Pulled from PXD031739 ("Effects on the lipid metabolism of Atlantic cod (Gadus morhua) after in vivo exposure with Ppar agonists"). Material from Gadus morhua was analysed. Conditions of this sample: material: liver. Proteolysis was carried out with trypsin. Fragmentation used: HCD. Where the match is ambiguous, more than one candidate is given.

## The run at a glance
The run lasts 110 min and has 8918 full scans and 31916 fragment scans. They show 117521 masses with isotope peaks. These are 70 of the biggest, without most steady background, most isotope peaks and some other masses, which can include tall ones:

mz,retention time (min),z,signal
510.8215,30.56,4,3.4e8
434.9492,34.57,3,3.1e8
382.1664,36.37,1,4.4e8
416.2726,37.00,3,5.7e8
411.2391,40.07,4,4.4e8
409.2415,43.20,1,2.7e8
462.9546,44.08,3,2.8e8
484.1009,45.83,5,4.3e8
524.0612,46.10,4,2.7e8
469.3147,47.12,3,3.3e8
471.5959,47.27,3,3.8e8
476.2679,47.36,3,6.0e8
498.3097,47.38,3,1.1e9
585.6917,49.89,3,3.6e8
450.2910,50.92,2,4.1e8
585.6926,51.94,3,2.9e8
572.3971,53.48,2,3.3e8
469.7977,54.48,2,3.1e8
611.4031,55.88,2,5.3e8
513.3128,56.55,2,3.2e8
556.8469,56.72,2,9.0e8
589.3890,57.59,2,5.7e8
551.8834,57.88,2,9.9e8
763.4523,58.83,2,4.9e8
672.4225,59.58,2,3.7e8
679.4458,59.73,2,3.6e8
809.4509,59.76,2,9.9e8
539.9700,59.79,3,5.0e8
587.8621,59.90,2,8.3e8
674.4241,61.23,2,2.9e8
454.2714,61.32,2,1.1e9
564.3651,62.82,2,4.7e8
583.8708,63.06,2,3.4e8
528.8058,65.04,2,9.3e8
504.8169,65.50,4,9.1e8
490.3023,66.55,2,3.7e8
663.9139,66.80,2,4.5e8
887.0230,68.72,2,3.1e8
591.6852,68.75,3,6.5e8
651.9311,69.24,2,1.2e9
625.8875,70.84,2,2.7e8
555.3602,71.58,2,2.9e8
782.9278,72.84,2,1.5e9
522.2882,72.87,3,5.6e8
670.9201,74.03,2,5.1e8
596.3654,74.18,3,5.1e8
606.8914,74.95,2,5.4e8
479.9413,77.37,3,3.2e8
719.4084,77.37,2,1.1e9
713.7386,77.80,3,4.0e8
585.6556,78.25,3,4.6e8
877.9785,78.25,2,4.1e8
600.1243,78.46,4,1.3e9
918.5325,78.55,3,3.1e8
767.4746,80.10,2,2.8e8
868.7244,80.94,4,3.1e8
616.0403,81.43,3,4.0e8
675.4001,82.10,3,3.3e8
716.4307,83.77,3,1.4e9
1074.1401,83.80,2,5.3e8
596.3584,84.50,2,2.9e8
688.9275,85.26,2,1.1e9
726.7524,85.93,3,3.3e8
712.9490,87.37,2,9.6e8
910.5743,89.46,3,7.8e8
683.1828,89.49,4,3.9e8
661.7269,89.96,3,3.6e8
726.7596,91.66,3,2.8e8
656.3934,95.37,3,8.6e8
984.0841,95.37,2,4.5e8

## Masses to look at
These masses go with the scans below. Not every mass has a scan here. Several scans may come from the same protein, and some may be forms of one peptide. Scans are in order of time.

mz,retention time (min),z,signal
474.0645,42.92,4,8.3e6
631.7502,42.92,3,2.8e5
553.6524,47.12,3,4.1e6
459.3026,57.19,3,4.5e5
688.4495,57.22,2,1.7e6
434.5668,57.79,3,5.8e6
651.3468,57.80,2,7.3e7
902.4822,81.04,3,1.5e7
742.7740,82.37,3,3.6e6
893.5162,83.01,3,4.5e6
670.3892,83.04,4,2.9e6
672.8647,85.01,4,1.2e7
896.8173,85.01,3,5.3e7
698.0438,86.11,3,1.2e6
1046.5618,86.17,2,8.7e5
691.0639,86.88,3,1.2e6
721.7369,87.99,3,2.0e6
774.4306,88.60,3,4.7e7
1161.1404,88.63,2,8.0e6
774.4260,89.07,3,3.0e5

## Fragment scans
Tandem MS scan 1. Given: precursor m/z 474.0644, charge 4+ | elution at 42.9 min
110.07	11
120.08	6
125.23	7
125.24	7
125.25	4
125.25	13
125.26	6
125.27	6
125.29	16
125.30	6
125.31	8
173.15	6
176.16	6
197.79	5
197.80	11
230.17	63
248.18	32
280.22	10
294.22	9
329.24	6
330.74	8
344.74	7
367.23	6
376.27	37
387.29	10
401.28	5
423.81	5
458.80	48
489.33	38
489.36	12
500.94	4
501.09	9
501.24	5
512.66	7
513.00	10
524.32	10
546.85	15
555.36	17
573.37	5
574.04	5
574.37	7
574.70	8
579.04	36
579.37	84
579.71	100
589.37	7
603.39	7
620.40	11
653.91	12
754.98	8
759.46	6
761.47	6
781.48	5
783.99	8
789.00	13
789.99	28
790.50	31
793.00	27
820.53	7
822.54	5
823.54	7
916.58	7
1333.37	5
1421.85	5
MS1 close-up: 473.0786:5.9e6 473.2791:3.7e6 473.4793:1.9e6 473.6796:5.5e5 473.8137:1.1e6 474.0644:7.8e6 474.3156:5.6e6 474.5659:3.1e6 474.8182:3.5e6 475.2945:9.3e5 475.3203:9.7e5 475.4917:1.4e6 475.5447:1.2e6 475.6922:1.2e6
Fragment annotation:
230.17	whole tag
294.22	b1²⁺
344.74	b2²⁺
376.27	y1
401.28	b3²⁺
423.81	y3²⁺
458.80	b4²⁺
489.33	y4²⁺
524.32	b5²⁺
546.85	y5²⁺
603.39	y6²⁺
653.91	y7²⁺
916.58	b4
Peptide: [TMT6plex]-K[TMT6plex]TLDMIK[TMT6plex]K[TMT6plex] 0.99

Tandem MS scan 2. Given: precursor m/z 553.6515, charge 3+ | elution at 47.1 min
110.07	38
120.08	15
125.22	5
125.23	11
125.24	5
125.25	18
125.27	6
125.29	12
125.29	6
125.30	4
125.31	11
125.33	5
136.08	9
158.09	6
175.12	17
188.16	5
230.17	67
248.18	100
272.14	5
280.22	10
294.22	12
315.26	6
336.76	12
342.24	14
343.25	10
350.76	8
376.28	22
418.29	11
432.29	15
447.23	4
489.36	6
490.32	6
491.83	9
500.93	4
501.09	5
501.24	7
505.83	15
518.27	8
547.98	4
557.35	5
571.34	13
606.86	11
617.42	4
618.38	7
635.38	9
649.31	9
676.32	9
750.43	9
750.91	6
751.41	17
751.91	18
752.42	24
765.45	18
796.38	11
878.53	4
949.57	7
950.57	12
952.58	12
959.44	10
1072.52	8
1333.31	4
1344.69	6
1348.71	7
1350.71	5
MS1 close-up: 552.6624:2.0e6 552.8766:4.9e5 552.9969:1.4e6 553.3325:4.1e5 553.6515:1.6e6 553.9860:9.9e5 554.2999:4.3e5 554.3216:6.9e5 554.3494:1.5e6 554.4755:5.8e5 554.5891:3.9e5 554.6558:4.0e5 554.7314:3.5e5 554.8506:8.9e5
Fragment annotation:
120.08	F immonium
136.08	Y immonium
158.09	y1-NH3
175.12	y1
230.17	whole tag
272.14	y2-NH3
294.22	b1²⁺
350.76	b2²⁺
432.29	b3²⁺
447.23	y4
501.24	y5-NH3
505.83	b4²⁺
518.27	y5
547.98	parent-NH3³⁺
571.34	b5²⁺
606.86	b6²⁺
635.38	b7²⁺
649.31	y6
796.38	y7
959.44	y8
1072.52	y9
Peptide: [TMT6plex]-K[TMT6plex]IYFMAGTNR 0.99

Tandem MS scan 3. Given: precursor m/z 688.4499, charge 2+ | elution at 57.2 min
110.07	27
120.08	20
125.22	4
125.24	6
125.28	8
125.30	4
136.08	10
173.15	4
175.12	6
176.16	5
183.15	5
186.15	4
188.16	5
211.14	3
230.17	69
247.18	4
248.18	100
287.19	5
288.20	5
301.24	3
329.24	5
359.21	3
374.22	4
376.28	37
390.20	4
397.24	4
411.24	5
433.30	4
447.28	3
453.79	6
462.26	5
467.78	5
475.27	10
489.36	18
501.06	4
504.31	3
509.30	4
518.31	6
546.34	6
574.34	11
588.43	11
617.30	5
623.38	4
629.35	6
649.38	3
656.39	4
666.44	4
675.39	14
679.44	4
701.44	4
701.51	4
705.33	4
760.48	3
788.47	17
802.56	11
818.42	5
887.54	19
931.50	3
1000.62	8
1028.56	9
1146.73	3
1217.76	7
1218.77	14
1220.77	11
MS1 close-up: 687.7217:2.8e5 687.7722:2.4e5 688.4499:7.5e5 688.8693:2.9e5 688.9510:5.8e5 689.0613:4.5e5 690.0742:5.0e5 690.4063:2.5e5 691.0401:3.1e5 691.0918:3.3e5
Fragment annotation:
230.17	whole tag
287.19	b1
374.22	b2
376.28	y1
447.28	a3
475.27	b3
489.36	y2
546.34	a4
574.34	b4
588.43	y3
675.39	b5
679.44	parent-H2O²⁺
701.51	y4
760.48	a6
788.47	b6
802.56	y5
887.54	b7
1000.62	b8
Peptide: [TMT6plex]-GSTVTLVLK[TMT6plex] 0.99

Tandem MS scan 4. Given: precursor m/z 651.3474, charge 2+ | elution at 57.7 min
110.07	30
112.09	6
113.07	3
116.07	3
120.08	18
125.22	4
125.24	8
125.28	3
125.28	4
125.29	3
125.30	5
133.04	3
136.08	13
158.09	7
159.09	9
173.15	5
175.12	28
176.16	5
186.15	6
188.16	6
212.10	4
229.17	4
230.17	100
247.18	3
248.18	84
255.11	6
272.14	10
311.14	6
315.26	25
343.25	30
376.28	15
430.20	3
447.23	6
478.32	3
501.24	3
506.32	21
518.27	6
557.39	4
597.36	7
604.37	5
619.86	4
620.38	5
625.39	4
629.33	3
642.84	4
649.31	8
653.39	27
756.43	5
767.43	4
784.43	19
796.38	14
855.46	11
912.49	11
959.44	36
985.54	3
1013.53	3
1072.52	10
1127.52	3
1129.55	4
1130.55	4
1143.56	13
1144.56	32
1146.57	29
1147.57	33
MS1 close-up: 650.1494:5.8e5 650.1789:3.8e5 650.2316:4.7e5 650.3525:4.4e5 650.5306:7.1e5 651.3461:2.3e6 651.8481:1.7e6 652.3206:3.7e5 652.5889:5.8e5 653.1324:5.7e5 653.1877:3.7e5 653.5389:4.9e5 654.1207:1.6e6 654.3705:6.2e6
Compared with scan 2, the neutral mass is about 357.25 Da lighter. The peaks in common include that scan's y1, y4, y5, y6, y7 and y8.
Fragment annotation:
112.09	R-NH3 immonium
120.08	F immonium
136.08	Y immonium
158.09	y1-NH3
175.12	y1
230.17	whole tag
272.14	y2-NH3
315.26	a1
343.25	b1
430.20	y4-NH3
447.23	y4
478.32	a2
501.24	y5-NH3
506.32	b2
518.27	y5
625.39	a3
642.84	parent-NH3²⁺
649.31	y6
653.39	b3
756.43	a4
784.43	b4
796.38	y7
855.46	b5
912.49	b6
959.44	y8
985.54	a7
1013.53	b7
Peptide: [TMT6plex]-IYFMAGTNR 0.99

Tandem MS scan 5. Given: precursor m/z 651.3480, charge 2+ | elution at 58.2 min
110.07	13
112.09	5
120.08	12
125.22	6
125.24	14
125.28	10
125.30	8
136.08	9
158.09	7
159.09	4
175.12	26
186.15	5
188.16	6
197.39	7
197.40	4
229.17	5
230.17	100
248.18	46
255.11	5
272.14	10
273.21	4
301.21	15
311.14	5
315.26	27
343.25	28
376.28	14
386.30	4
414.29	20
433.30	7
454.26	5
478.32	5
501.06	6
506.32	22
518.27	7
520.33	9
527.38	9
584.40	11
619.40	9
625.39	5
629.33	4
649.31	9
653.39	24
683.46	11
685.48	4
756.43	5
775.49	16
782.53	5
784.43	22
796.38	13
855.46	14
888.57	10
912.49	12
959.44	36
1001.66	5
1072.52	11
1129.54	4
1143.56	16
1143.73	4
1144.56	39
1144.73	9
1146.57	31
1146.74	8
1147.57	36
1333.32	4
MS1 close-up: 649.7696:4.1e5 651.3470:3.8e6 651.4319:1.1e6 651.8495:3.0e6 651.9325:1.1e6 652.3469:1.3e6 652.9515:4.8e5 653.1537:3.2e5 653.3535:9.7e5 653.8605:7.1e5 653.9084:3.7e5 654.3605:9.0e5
The same precursor as scan 4. The peaks in common include scan 4's b4, b5, b6, y1, y5, y6, y7 and y8.
Fragment annotation:
112.09	R-NH3 immonium
120.08	F immonium
136.08	Y immonium
158.09	y1-NH3
175.12	y1
230.17	whole tag
272.14	y2-NH3
315.26	a1
343.25	b1
478.32	a2
506.32	b2
518.27	y5
625.39	a3
649.31	y6
653.39	b3
756.43	a4
784.43	b4
796.38	y7
855.46	b5
912.49	b6
959.44	y8
Peptide: [TMT6plex]-IYFMAGTNR 0.99

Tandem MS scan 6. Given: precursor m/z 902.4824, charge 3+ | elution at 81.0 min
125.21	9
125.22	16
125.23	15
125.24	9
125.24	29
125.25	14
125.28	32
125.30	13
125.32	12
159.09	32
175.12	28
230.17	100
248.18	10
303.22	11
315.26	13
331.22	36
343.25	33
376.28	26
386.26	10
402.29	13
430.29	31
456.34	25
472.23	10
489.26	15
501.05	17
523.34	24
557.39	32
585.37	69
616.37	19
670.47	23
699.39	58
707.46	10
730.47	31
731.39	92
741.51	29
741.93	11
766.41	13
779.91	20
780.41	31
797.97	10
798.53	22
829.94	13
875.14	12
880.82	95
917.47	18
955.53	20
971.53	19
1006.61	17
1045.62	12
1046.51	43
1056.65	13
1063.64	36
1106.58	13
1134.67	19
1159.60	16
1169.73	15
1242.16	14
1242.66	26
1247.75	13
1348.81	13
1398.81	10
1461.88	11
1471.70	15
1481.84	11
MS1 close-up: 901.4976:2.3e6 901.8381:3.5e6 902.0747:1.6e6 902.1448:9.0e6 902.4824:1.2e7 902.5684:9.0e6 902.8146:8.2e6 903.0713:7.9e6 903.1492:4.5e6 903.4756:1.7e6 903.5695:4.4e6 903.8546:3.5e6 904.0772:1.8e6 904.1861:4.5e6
Fragment annotation:
159.09	W immonium
175.12	y1
230.17	whole tag
303.22	a1
331.22	b1
402.29	a2
430.29	b2
472.23	y3-NH3
489.26	y3
585.37	y7²⁺
616.37	b3
699.39	y5
731.39	b4
880.82	parent-CH4SO³⁺
917.47	b5
1046.51	b6
1056.65	y6
1159.60	b7
1169.73	y7
1398.81	y9
1471.70	b10-CH4SO
1481.84	y10-CH4SO
Peptide: [TMT6plex]-TVWDWELM[Oxidation]NDIK[TMT6plex]PIWQR picked at isotope +1 0.99

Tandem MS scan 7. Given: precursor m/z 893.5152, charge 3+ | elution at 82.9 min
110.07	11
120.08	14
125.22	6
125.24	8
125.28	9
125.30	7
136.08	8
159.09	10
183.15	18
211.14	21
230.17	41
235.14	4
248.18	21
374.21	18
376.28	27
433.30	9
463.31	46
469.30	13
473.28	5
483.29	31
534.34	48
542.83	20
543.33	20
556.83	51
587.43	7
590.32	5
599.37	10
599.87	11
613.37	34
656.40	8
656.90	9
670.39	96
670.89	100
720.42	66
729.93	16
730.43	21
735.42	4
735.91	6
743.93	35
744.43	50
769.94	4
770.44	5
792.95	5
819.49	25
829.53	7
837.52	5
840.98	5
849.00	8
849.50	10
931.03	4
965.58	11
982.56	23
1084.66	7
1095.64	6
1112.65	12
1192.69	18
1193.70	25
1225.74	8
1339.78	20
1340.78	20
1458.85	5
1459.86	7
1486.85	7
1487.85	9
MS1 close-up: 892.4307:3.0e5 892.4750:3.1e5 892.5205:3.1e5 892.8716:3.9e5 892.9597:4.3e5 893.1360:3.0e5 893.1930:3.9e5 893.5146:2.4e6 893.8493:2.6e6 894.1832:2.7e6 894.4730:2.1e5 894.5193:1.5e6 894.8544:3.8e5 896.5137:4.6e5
Fragment annotation:
120.08	F immonium
136.08	Y immonium
159.09	W immonium
183.15	int(PI-CO)
211.14	int(PI)
230.17	whole tag
374.21	int(PIY)
376.28	y1
463.31	y2
473.28	int(PIYV)
483.29	b4²⁺
534.34	y3
556.83	b5²⁺
587.43	b1
613.37	b6²⁺
670.39	b7²⁺
670.89	b7²⁺ iso1
720.42	y4
735.42	b8-NH3²⁺
735.91	b8-NH3²⁺ iso1
743.93	b8²⁺
744.43	b8²⁺ iso1
819.49	y5
837.52	b3
849.00	b10²⁺
849.50	b10²⁺ iso1
965.58	b4
982.56	y6
1084.66	a5
1095.64	y7
1112.65	b5
1192.69	y8
1193.70	y8 iso1
1225.74	b6
1339.78	b7
1340.78	b7 iso1
1458.85	a8
1459.86	a8 iso1
1486.85	b8
1487.85	b8 iso1
Peptide: [TMT6plex]-K[TMT6plex]YSQFINFPIYVWASK[TMT6plex] 0.99

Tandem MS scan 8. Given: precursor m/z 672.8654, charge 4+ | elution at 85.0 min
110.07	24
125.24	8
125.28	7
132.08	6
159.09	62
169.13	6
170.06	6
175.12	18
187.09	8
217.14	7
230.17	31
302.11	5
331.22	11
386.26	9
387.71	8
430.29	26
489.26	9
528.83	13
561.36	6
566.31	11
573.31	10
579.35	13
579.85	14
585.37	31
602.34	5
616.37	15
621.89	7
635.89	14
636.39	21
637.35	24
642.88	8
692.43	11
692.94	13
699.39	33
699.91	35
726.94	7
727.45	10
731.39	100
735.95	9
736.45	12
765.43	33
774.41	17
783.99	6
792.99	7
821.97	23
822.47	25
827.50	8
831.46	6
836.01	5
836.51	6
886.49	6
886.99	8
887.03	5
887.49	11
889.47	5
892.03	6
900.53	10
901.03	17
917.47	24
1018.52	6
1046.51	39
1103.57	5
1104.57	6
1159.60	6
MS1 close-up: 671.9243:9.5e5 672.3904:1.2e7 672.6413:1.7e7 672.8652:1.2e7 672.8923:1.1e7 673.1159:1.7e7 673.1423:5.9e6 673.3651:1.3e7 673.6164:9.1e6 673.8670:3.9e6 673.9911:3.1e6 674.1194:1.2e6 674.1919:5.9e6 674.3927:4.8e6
Fragment annotation:
159.09	W immonium
175.12	y1
230.17	whole tag
302.11	int(WD)
331.22	b1
430.29	b2
489.26	y3
528.83	y6²⁺
585.37	y7²⁺
602.34	y4
616.37	b3
642.88	y8²⁺
699.39	y5
699.91	y9²⁺
731.39	b4
765.43	y10²⁺
821.97	y11²⁺
822.47	y11²⁺ iso1
886.49	y12²⁺
886.99	y12²⁺ iso1
889.47	a5
917.47	b5
1018.52	a6
1046.51	b6
1159.60	b7
Peptide: [TMT6plex]-TVWDWELMNDIK[TMT6plex]PIWQR 0.99
Looks chimeric with: [TMT6plex]-IDDLK[TMT6plex]GGLLSLSELHAFMLR (4+), giving y4 566.31, b3 573.31, y5 637.35, y6 774.41, y7 887.49, y9 1103.57

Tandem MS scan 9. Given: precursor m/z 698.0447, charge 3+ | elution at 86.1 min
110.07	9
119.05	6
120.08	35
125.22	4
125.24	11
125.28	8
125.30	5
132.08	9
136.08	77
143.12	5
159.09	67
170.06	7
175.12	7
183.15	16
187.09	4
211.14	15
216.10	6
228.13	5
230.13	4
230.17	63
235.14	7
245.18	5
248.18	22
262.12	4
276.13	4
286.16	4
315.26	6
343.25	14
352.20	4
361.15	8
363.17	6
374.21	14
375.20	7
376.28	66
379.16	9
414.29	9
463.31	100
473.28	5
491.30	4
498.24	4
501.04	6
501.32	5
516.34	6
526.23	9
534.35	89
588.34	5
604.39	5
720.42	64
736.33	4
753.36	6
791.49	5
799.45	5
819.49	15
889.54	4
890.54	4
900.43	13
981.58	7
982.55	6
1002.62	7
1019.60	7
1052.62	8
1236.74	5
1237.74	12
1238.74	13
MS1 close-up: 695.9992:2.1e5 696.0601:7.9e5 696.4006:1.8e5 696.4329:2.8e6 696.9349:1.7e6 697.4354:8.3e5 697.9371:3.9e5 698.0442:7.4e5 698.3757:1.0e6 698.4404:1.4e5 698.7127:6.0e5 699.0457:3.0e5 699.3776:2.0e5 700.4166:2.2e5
Relative to scan 7, this peptide measures about 586.41 Da lighter. Shared peaks include scan 7's y1, y2, y3, y4, y5 and y6. Shifted by that mass: scan 7's b4 to 379.16 (b3 here), b5 to 526.23 (b4 here), b7 to 753.36 (b6 here), b8 to 900.43 (b7 here).
Fragment annotation:
120.08	F immonium
136.08	Y immonium
159.09	W immonium
183.15	int(PI-CO)
211.14	int(PI)
216.10	int(SQ)
228.13	int(IN)
230.17	whole tag
262.12	int(NF)
276.13	int(QF)
286.16	int(VW)
352.20	y4-NH3²⁺
361.15	b3-H2O
363.17	int(SQF)
374.21	int(PIY)
375.20	int(FIN)
376.28	y1
379.16	b3
463.31	y2
473.28	int(PIYV)
498.24	a4
516.34	y3-H2O
526.23	b4
534.35	y3
588.34	y8-NH3²⁺
720.42	y4
736.33	b6-NH3
753.36	b6
819.49	y5
900.43	b7
982.55	y6
Peptide: YSQFINFPIYVWASK[TMT6plex] 0.99

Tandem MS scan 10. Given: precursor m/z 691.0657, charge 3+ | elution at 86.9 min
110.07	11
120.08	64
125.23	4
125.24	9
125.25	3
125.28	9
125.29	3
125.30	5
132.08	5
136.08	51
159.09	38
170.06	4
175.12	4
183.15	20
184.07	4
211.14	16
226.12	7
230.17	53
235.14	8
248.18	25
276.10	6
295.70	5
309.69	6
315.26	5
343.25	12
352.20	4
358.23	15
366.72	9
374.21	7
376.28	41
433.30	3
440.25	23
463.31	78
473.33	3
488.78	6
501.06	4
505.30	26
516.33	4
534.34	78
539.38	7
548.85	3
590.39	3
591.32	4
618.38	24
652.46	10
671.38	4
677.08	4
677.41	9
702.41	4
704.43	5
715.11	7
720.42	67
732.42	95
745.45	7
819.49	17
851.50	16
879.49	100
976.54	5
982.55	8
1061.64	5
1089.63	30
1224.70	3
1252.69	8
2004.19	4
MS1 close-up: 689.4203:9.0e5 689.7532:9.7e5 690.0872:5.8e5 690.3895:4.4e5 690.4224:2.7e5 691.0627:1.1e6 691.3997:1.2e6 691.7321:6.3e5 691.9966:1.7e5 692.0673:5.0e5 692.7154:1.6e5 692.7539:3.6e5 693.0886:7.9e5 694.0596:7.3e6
Against scan 9, the neutral mass is about 20.94 Da lighter. The peaks in common include that scan's y1, y2, y3, y4, y5 and y6. Moved by the same mass: that scan's b3 to 358.23 (b1 here), b4 to 505.30 (b2 here), b6 to 732.42 (b4 here), b7 to 879.49 (b5 here).
Fragment annotation:
120.08	F immonium
136.08	Y immonium
159.09	W immonium
183.15	int(PI-CO)
211.14	int(PI)
230.17	whole tag
352.20	y4-NH3²⁺
358.23	b1
374.21	int(PIY)
376.28	y1
463.31	y2
505.30	b2
516.33	y3-H2O
534.34	y3
590.39	a3
618.38	b3
702.41	y4-H2O
704.43	a4
720.42	y4
732.42	b4
819.49	y5
851.50	a5
879.49	b5
976.54	b6
982.55	y6
1061.64	a7
1089.63	b7
1224.70	a8
1252.69	b8
Peptide: [TMT6plex]-QFINFPIYVWASK[TMT6plex] 0.99

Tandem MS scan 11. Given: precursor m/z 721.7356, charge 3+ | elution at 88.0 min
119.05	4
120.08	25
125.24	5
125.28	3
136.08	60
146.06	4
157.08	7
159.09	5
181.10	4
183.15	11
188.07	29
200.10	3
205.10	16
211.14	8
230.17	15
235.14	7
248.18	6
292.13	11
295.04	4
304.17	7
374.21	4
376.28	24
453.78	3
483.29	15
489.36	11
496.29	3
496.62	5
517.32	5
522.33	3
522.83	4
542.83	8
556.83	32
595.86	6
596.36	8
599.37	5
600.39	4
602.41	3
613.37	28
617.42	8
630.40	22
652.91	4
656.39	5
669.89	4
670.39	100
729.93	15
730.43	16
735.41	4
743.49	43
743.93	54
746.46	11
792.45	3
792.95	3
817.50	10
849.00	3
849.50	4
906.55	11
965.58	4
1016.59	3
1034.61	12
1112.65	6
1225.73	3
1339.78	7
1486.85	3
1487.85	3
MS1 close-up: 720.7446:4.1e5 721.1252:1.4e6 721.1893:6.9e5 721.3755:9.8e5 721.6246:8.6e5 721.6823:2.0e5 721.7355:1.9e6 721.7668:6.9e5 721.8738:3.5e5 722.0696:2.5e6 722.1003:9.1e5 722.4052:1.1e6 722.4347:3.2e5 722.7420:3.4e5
Compared with scan 7, the neutral mass is about 515.34 Da lighter. The peaks in common include that scan's b5²⁺, b6, b6²⁺, b7, b7²⁺, b8, b8²⁺ and b10²⁺.
Fragment annotation:
120.08	F immonium
136.08	Y immonium
159.09	W immonium
183.15	int(PI-CO)
205.10	y1
211.14	int(PI)
230.17	whole tag
304.17	y2
374.21	int(PIY)
483.29	b4²⁺
556.83	b5²⁺
613.37	b6²⁺
670.39	b7²⁺
735.41	b8-NH3²⁺
743.93	b8²⁺
792.45	b9²⁺
792.95	b9²⁺ iso1
849.00	b10²⁺
849.50	b10²⁺ iso1
965.58	b4
1112.65	b5
1225.73	b6
1339.78	b7
1486.85	b8
1487.85	b8 iso1
Peptide: [TMT6plex]-K[TMT6plex]YSQFINFPIYVW 0.99

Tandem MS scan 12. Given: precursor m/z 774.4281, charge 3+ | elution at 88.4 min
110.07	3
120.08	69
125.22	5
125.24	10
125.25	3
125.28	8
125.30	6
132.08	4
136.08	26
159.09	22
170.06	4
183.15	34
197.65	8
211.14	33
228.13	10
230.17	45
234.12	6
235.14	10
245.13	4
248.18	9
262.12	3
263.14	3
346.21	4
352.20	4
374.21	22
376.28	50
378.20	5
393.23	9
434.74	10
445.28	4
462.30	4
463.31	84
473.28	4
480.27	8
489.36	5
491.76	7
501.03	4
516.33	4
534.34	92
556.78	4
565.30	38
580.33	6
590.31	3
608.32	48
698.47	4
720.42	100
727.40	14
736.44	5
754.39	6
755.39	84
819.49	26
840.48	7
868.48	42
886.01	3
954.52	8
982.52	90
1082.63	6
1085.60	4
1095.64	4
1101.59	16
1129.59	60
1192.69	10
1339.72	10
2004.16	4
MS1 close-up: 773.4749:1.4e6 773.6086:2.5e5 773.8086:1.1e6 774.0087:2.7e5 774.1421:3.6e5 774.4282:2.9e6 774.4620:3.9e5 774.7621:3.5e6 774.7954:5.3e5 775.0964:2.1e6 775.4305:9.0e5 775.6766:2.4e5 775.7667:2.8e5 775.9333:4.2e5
Against scan 9, this peptide measures about 229.15 Da heavier. Recurring here: scan 9's y1, y2, y3, y4 and y5. Shifted by that mass: that scan's b3 to 608.32, b4 to 755.39, b6 to 982.52, b7 to 1129.59.
Fragment annotation:
120.08	F immonium
136.08	Y immonium
159.09	W immonium
183.15	int(PI-CO)
211.14	int(PI)
228.13	int(IN)
230.17	whole tag
234.12	int(NF-CO)
235.14	int(YV-CO)
245.13	int(FP)
262.12	int(NF)
263.14	int(YV)
352.20	y4-NH3²⁺
374.21	int(PIY)
376.28	y1
393.23	b1
463.31	y2
473.28	int(PIYV)
480.27	b2
516.33	y3-H2O
534.34	y3
580.33	a3
590.31	b3-H2O
608.32	b3
720.42	y4
727.40	a4
755.39	b4
819.49	y5
840.48	a5
868.48	b5
954.52	a6
982.52	b6
1095.64	y7
1101.59	a7
1129.59	b7
1192.69	y8
1339.72	b9
Peptide: [TMT6plex]-YSQFINFPIYVWASK[TMT6plex] 0.99

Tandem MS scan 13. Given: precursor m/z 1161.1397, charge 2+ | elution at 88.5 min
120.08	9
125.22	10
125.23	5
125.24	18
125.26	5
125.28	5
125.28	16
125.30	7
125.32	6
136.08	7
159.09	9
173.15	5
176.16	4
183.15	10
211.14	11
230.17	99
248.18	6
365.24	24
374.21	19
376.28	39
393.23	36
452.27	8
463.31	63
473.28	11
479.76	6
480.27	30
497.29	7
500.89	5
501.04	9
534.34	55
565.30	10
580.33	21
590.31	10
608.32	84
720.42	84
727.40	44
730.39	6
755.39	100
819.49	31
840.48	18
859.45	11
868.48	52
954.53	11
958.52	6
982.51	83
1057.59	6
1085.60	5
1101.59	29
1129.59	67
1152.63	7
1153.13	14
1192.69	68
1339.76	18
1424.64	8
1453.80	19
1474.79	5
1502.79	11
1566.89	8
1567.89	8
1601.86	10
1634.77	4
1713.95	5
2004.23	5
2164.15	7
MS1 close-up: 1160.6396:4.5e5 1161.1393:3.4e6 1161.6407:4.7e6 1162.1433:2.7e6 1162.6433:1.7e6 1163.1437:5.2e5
Same neutral mass as scan 12, in a different charge state and at about the same time. Recurring here: that scan's b6, b7, y1, y2, y3, y4, y5 and y8.
Fragment annotation:
120.08	F immonium
136.08	Y immonium
159.09	W immonium
183.15	int(PI-CO)
211.14	int(PI)
230.17	whole tag
365.24	a1
374.21	int(PIY)
376.28	y1
393.23	b1
452.27	a2
463.31	y2
473.28	int(PIYV)
480.27	b2
534.34	y3
580.33	a3
590.31	b3-H2O
608.32	b3
720.42	y4
727.40	y10²⁺
730.39	int(PIYVWA)
755.39	b4
819.49	y5
840.48	a5
868.48	b5
954.53	a6
982.51	b6
1101.59	a7
1129.59	b7
1152.63	parent-NH3²⁺
1153.13	parent-NH3²⁺ iso1
1192.69	y8
1339.76	y9
1453.80	y10
1474.79	a10
1502.79	b10
1566.89	y11
1567.89	y11 iso1
1601.86	b11
1713.95	y12
Peptide: [TMT6plex]-YSQFINFPIYVWASK[TMT6plex] 0.99

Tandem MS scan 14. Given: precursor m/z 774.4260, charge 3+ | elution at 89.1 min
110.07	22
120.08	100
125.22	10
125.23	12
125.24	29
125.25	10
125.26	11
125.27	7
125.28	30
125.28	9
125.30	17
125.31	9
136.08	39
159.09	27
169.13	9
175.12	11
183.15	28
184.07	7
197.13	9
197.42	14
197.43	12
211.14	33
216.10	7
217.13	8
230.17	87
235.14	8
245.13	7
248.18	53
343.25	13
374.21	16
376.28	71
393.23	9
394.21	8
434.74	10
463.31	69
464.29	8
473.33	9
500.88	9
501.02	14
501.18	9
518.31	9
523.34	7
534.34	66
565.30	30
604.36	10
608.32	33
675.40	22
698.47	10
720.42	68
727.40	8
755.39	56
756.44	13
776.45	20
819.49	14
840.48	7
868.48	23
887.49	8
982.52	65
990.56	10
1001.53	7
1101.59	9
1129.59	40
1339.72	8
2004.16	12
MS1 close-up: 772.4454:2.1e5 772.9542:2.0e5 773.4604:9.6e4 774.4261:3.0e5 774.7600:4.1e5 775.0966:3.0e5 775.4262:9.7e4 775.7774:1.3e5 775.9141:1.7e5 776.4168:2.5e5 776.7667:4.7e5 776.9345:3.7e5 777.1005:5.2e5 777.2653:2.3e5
The same precursor as scan 12. The peaks in common include scan 12's b6, b7, b9, y1, y2, y3, y4 and y5.
Fragment annotation:
120.08	F immonium
136.08	Y immonium
159.09	W immonium
183.15	int(PI-CO)
211.14	int(PI)
216.10	int(SQ)
217.13	int(FP-CO)
230.17	whole tag
245.13	int(FP)
374.21	int(PIY)
376.28	y1
393.23	b1
463.31	y2
534.34	y3
608.32	b3
720.42	y4
727.40	a4
755.39	b4
819.49	y5
840.48	a5
868.48	b5
982.52	b6
1101.59	a7
1129.59	b7
1339.72	b9
Peptide: [TMT6plex]-YSQFINFPIYVWASK[TMT6plex] 0.99

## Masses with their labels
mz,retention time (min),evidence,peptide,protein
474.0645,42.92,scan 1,[TMT6plex]-K[TMT6plex]TLDMIK[TMT6plex]K[TMT6plex],Endoplasmin-like (A0A8C5C777)
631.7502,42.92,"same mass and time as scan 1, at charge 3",[TMT6plex]-K[TMT6plex]TLDMIK[TMT6plex]K[TMT6plex],Endoplasmin-like (A0A8C5C777)
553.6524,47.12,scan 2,[TMT6plex]-K[TMT6plex]IYFMAGTNR,Endoplasmin-like (A0A8C5C777)
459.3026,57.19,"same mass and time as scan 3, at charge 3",[TMT6plex]-GSTVTLVLK[TMT6plex],Endoplasmin-like (A0A8C5C777)
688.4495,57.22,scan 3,[TMT6plex]-GSTVTLVLK[TMT6plex],Endoplasmin-like (A0A8C5C777)
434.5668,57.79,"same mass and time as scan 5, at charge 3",[TMT6plex]-IYFMAGTNR,Endoplasmin-like (A0A8C5C777)
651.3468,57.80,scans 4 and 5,[TMT6plex]-IYFMAGTNR,Endoplasmin-like (A0A8C5C777)
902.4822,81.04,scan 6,[TMT6plex]-TVWDWELM[Oxidation]NDIK[TMT6plex]PIWQR picked at isotope +1,Endoplasmin-like (A0A8C5C777)
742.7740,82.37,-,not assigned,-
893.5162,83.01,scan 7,[TMT6plex]-K[TMT6plex]YSQFINFPIYVWASK[TMT6plex],Endoplasmin-like (A0A8C5C777)
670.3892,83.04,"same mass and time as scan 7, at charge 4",[TMT6plex]-K[TMT6plex]YSQFINFPIYVWASK[TMT6plex],Endoplasmin-like (A0A8C5C777)
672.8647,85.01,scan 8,[TMT6plex]-TVWDWELMNDIK[TMT6plex]PIWQR,Endoplasmin-like (A0A8C5C777)
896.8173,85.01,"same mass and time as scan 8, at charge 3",[TMT6plex]-TVWDWELMNDIK[TMT6plex]PIWQR,Endoplasmin-like (A0A8C5C777)
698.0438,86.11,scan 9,YSQFINFPIYVWASK[TMT6plex],Endoplasmin-like (A0A8C5C777)
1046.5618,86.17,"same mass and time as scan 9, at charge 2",YSQFINFPIYVWASK[TMT6plex],Endoplasmin-like (A0A8C5C777)
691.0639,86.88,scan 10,[TMT6plex]-QFINFPIYVWASK[TMT6plex],Endoplasmin-like (A0A8C5C777)
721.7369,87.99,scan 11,[TMT6plex]-K[TMT6plex]YSQFINFPIYVW,Endoplasmin-like (A0A8C5C777)
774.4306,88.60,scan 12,[TMT6plex]-YSQFINFPIYVWASK[TMT6plex],Endoplasmin-like (A0A8C5C777)
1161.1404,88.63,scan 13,[TMT6plex]-YSQFINFPIYVWASK[TMT6plex],Endoplasmin-like (A0A8C5C777)
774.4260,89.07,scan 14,[TMT6plex]-YSQFINFPIYVWASK[TMT6plex],Endoplasmin-like (A0A8C5C777)

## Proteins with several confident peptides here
- Scans 1, 2, 3, 4, 5, 6, 7, 8, 9, 10, 11, 12, 13 and 14: 9 peptides of Endoplasmin-like (LOC115550943, A0A8C5C777). These scans cover residues 277-285, 303-318, 362-378, 500-507 and 570-579 of its 813 residues.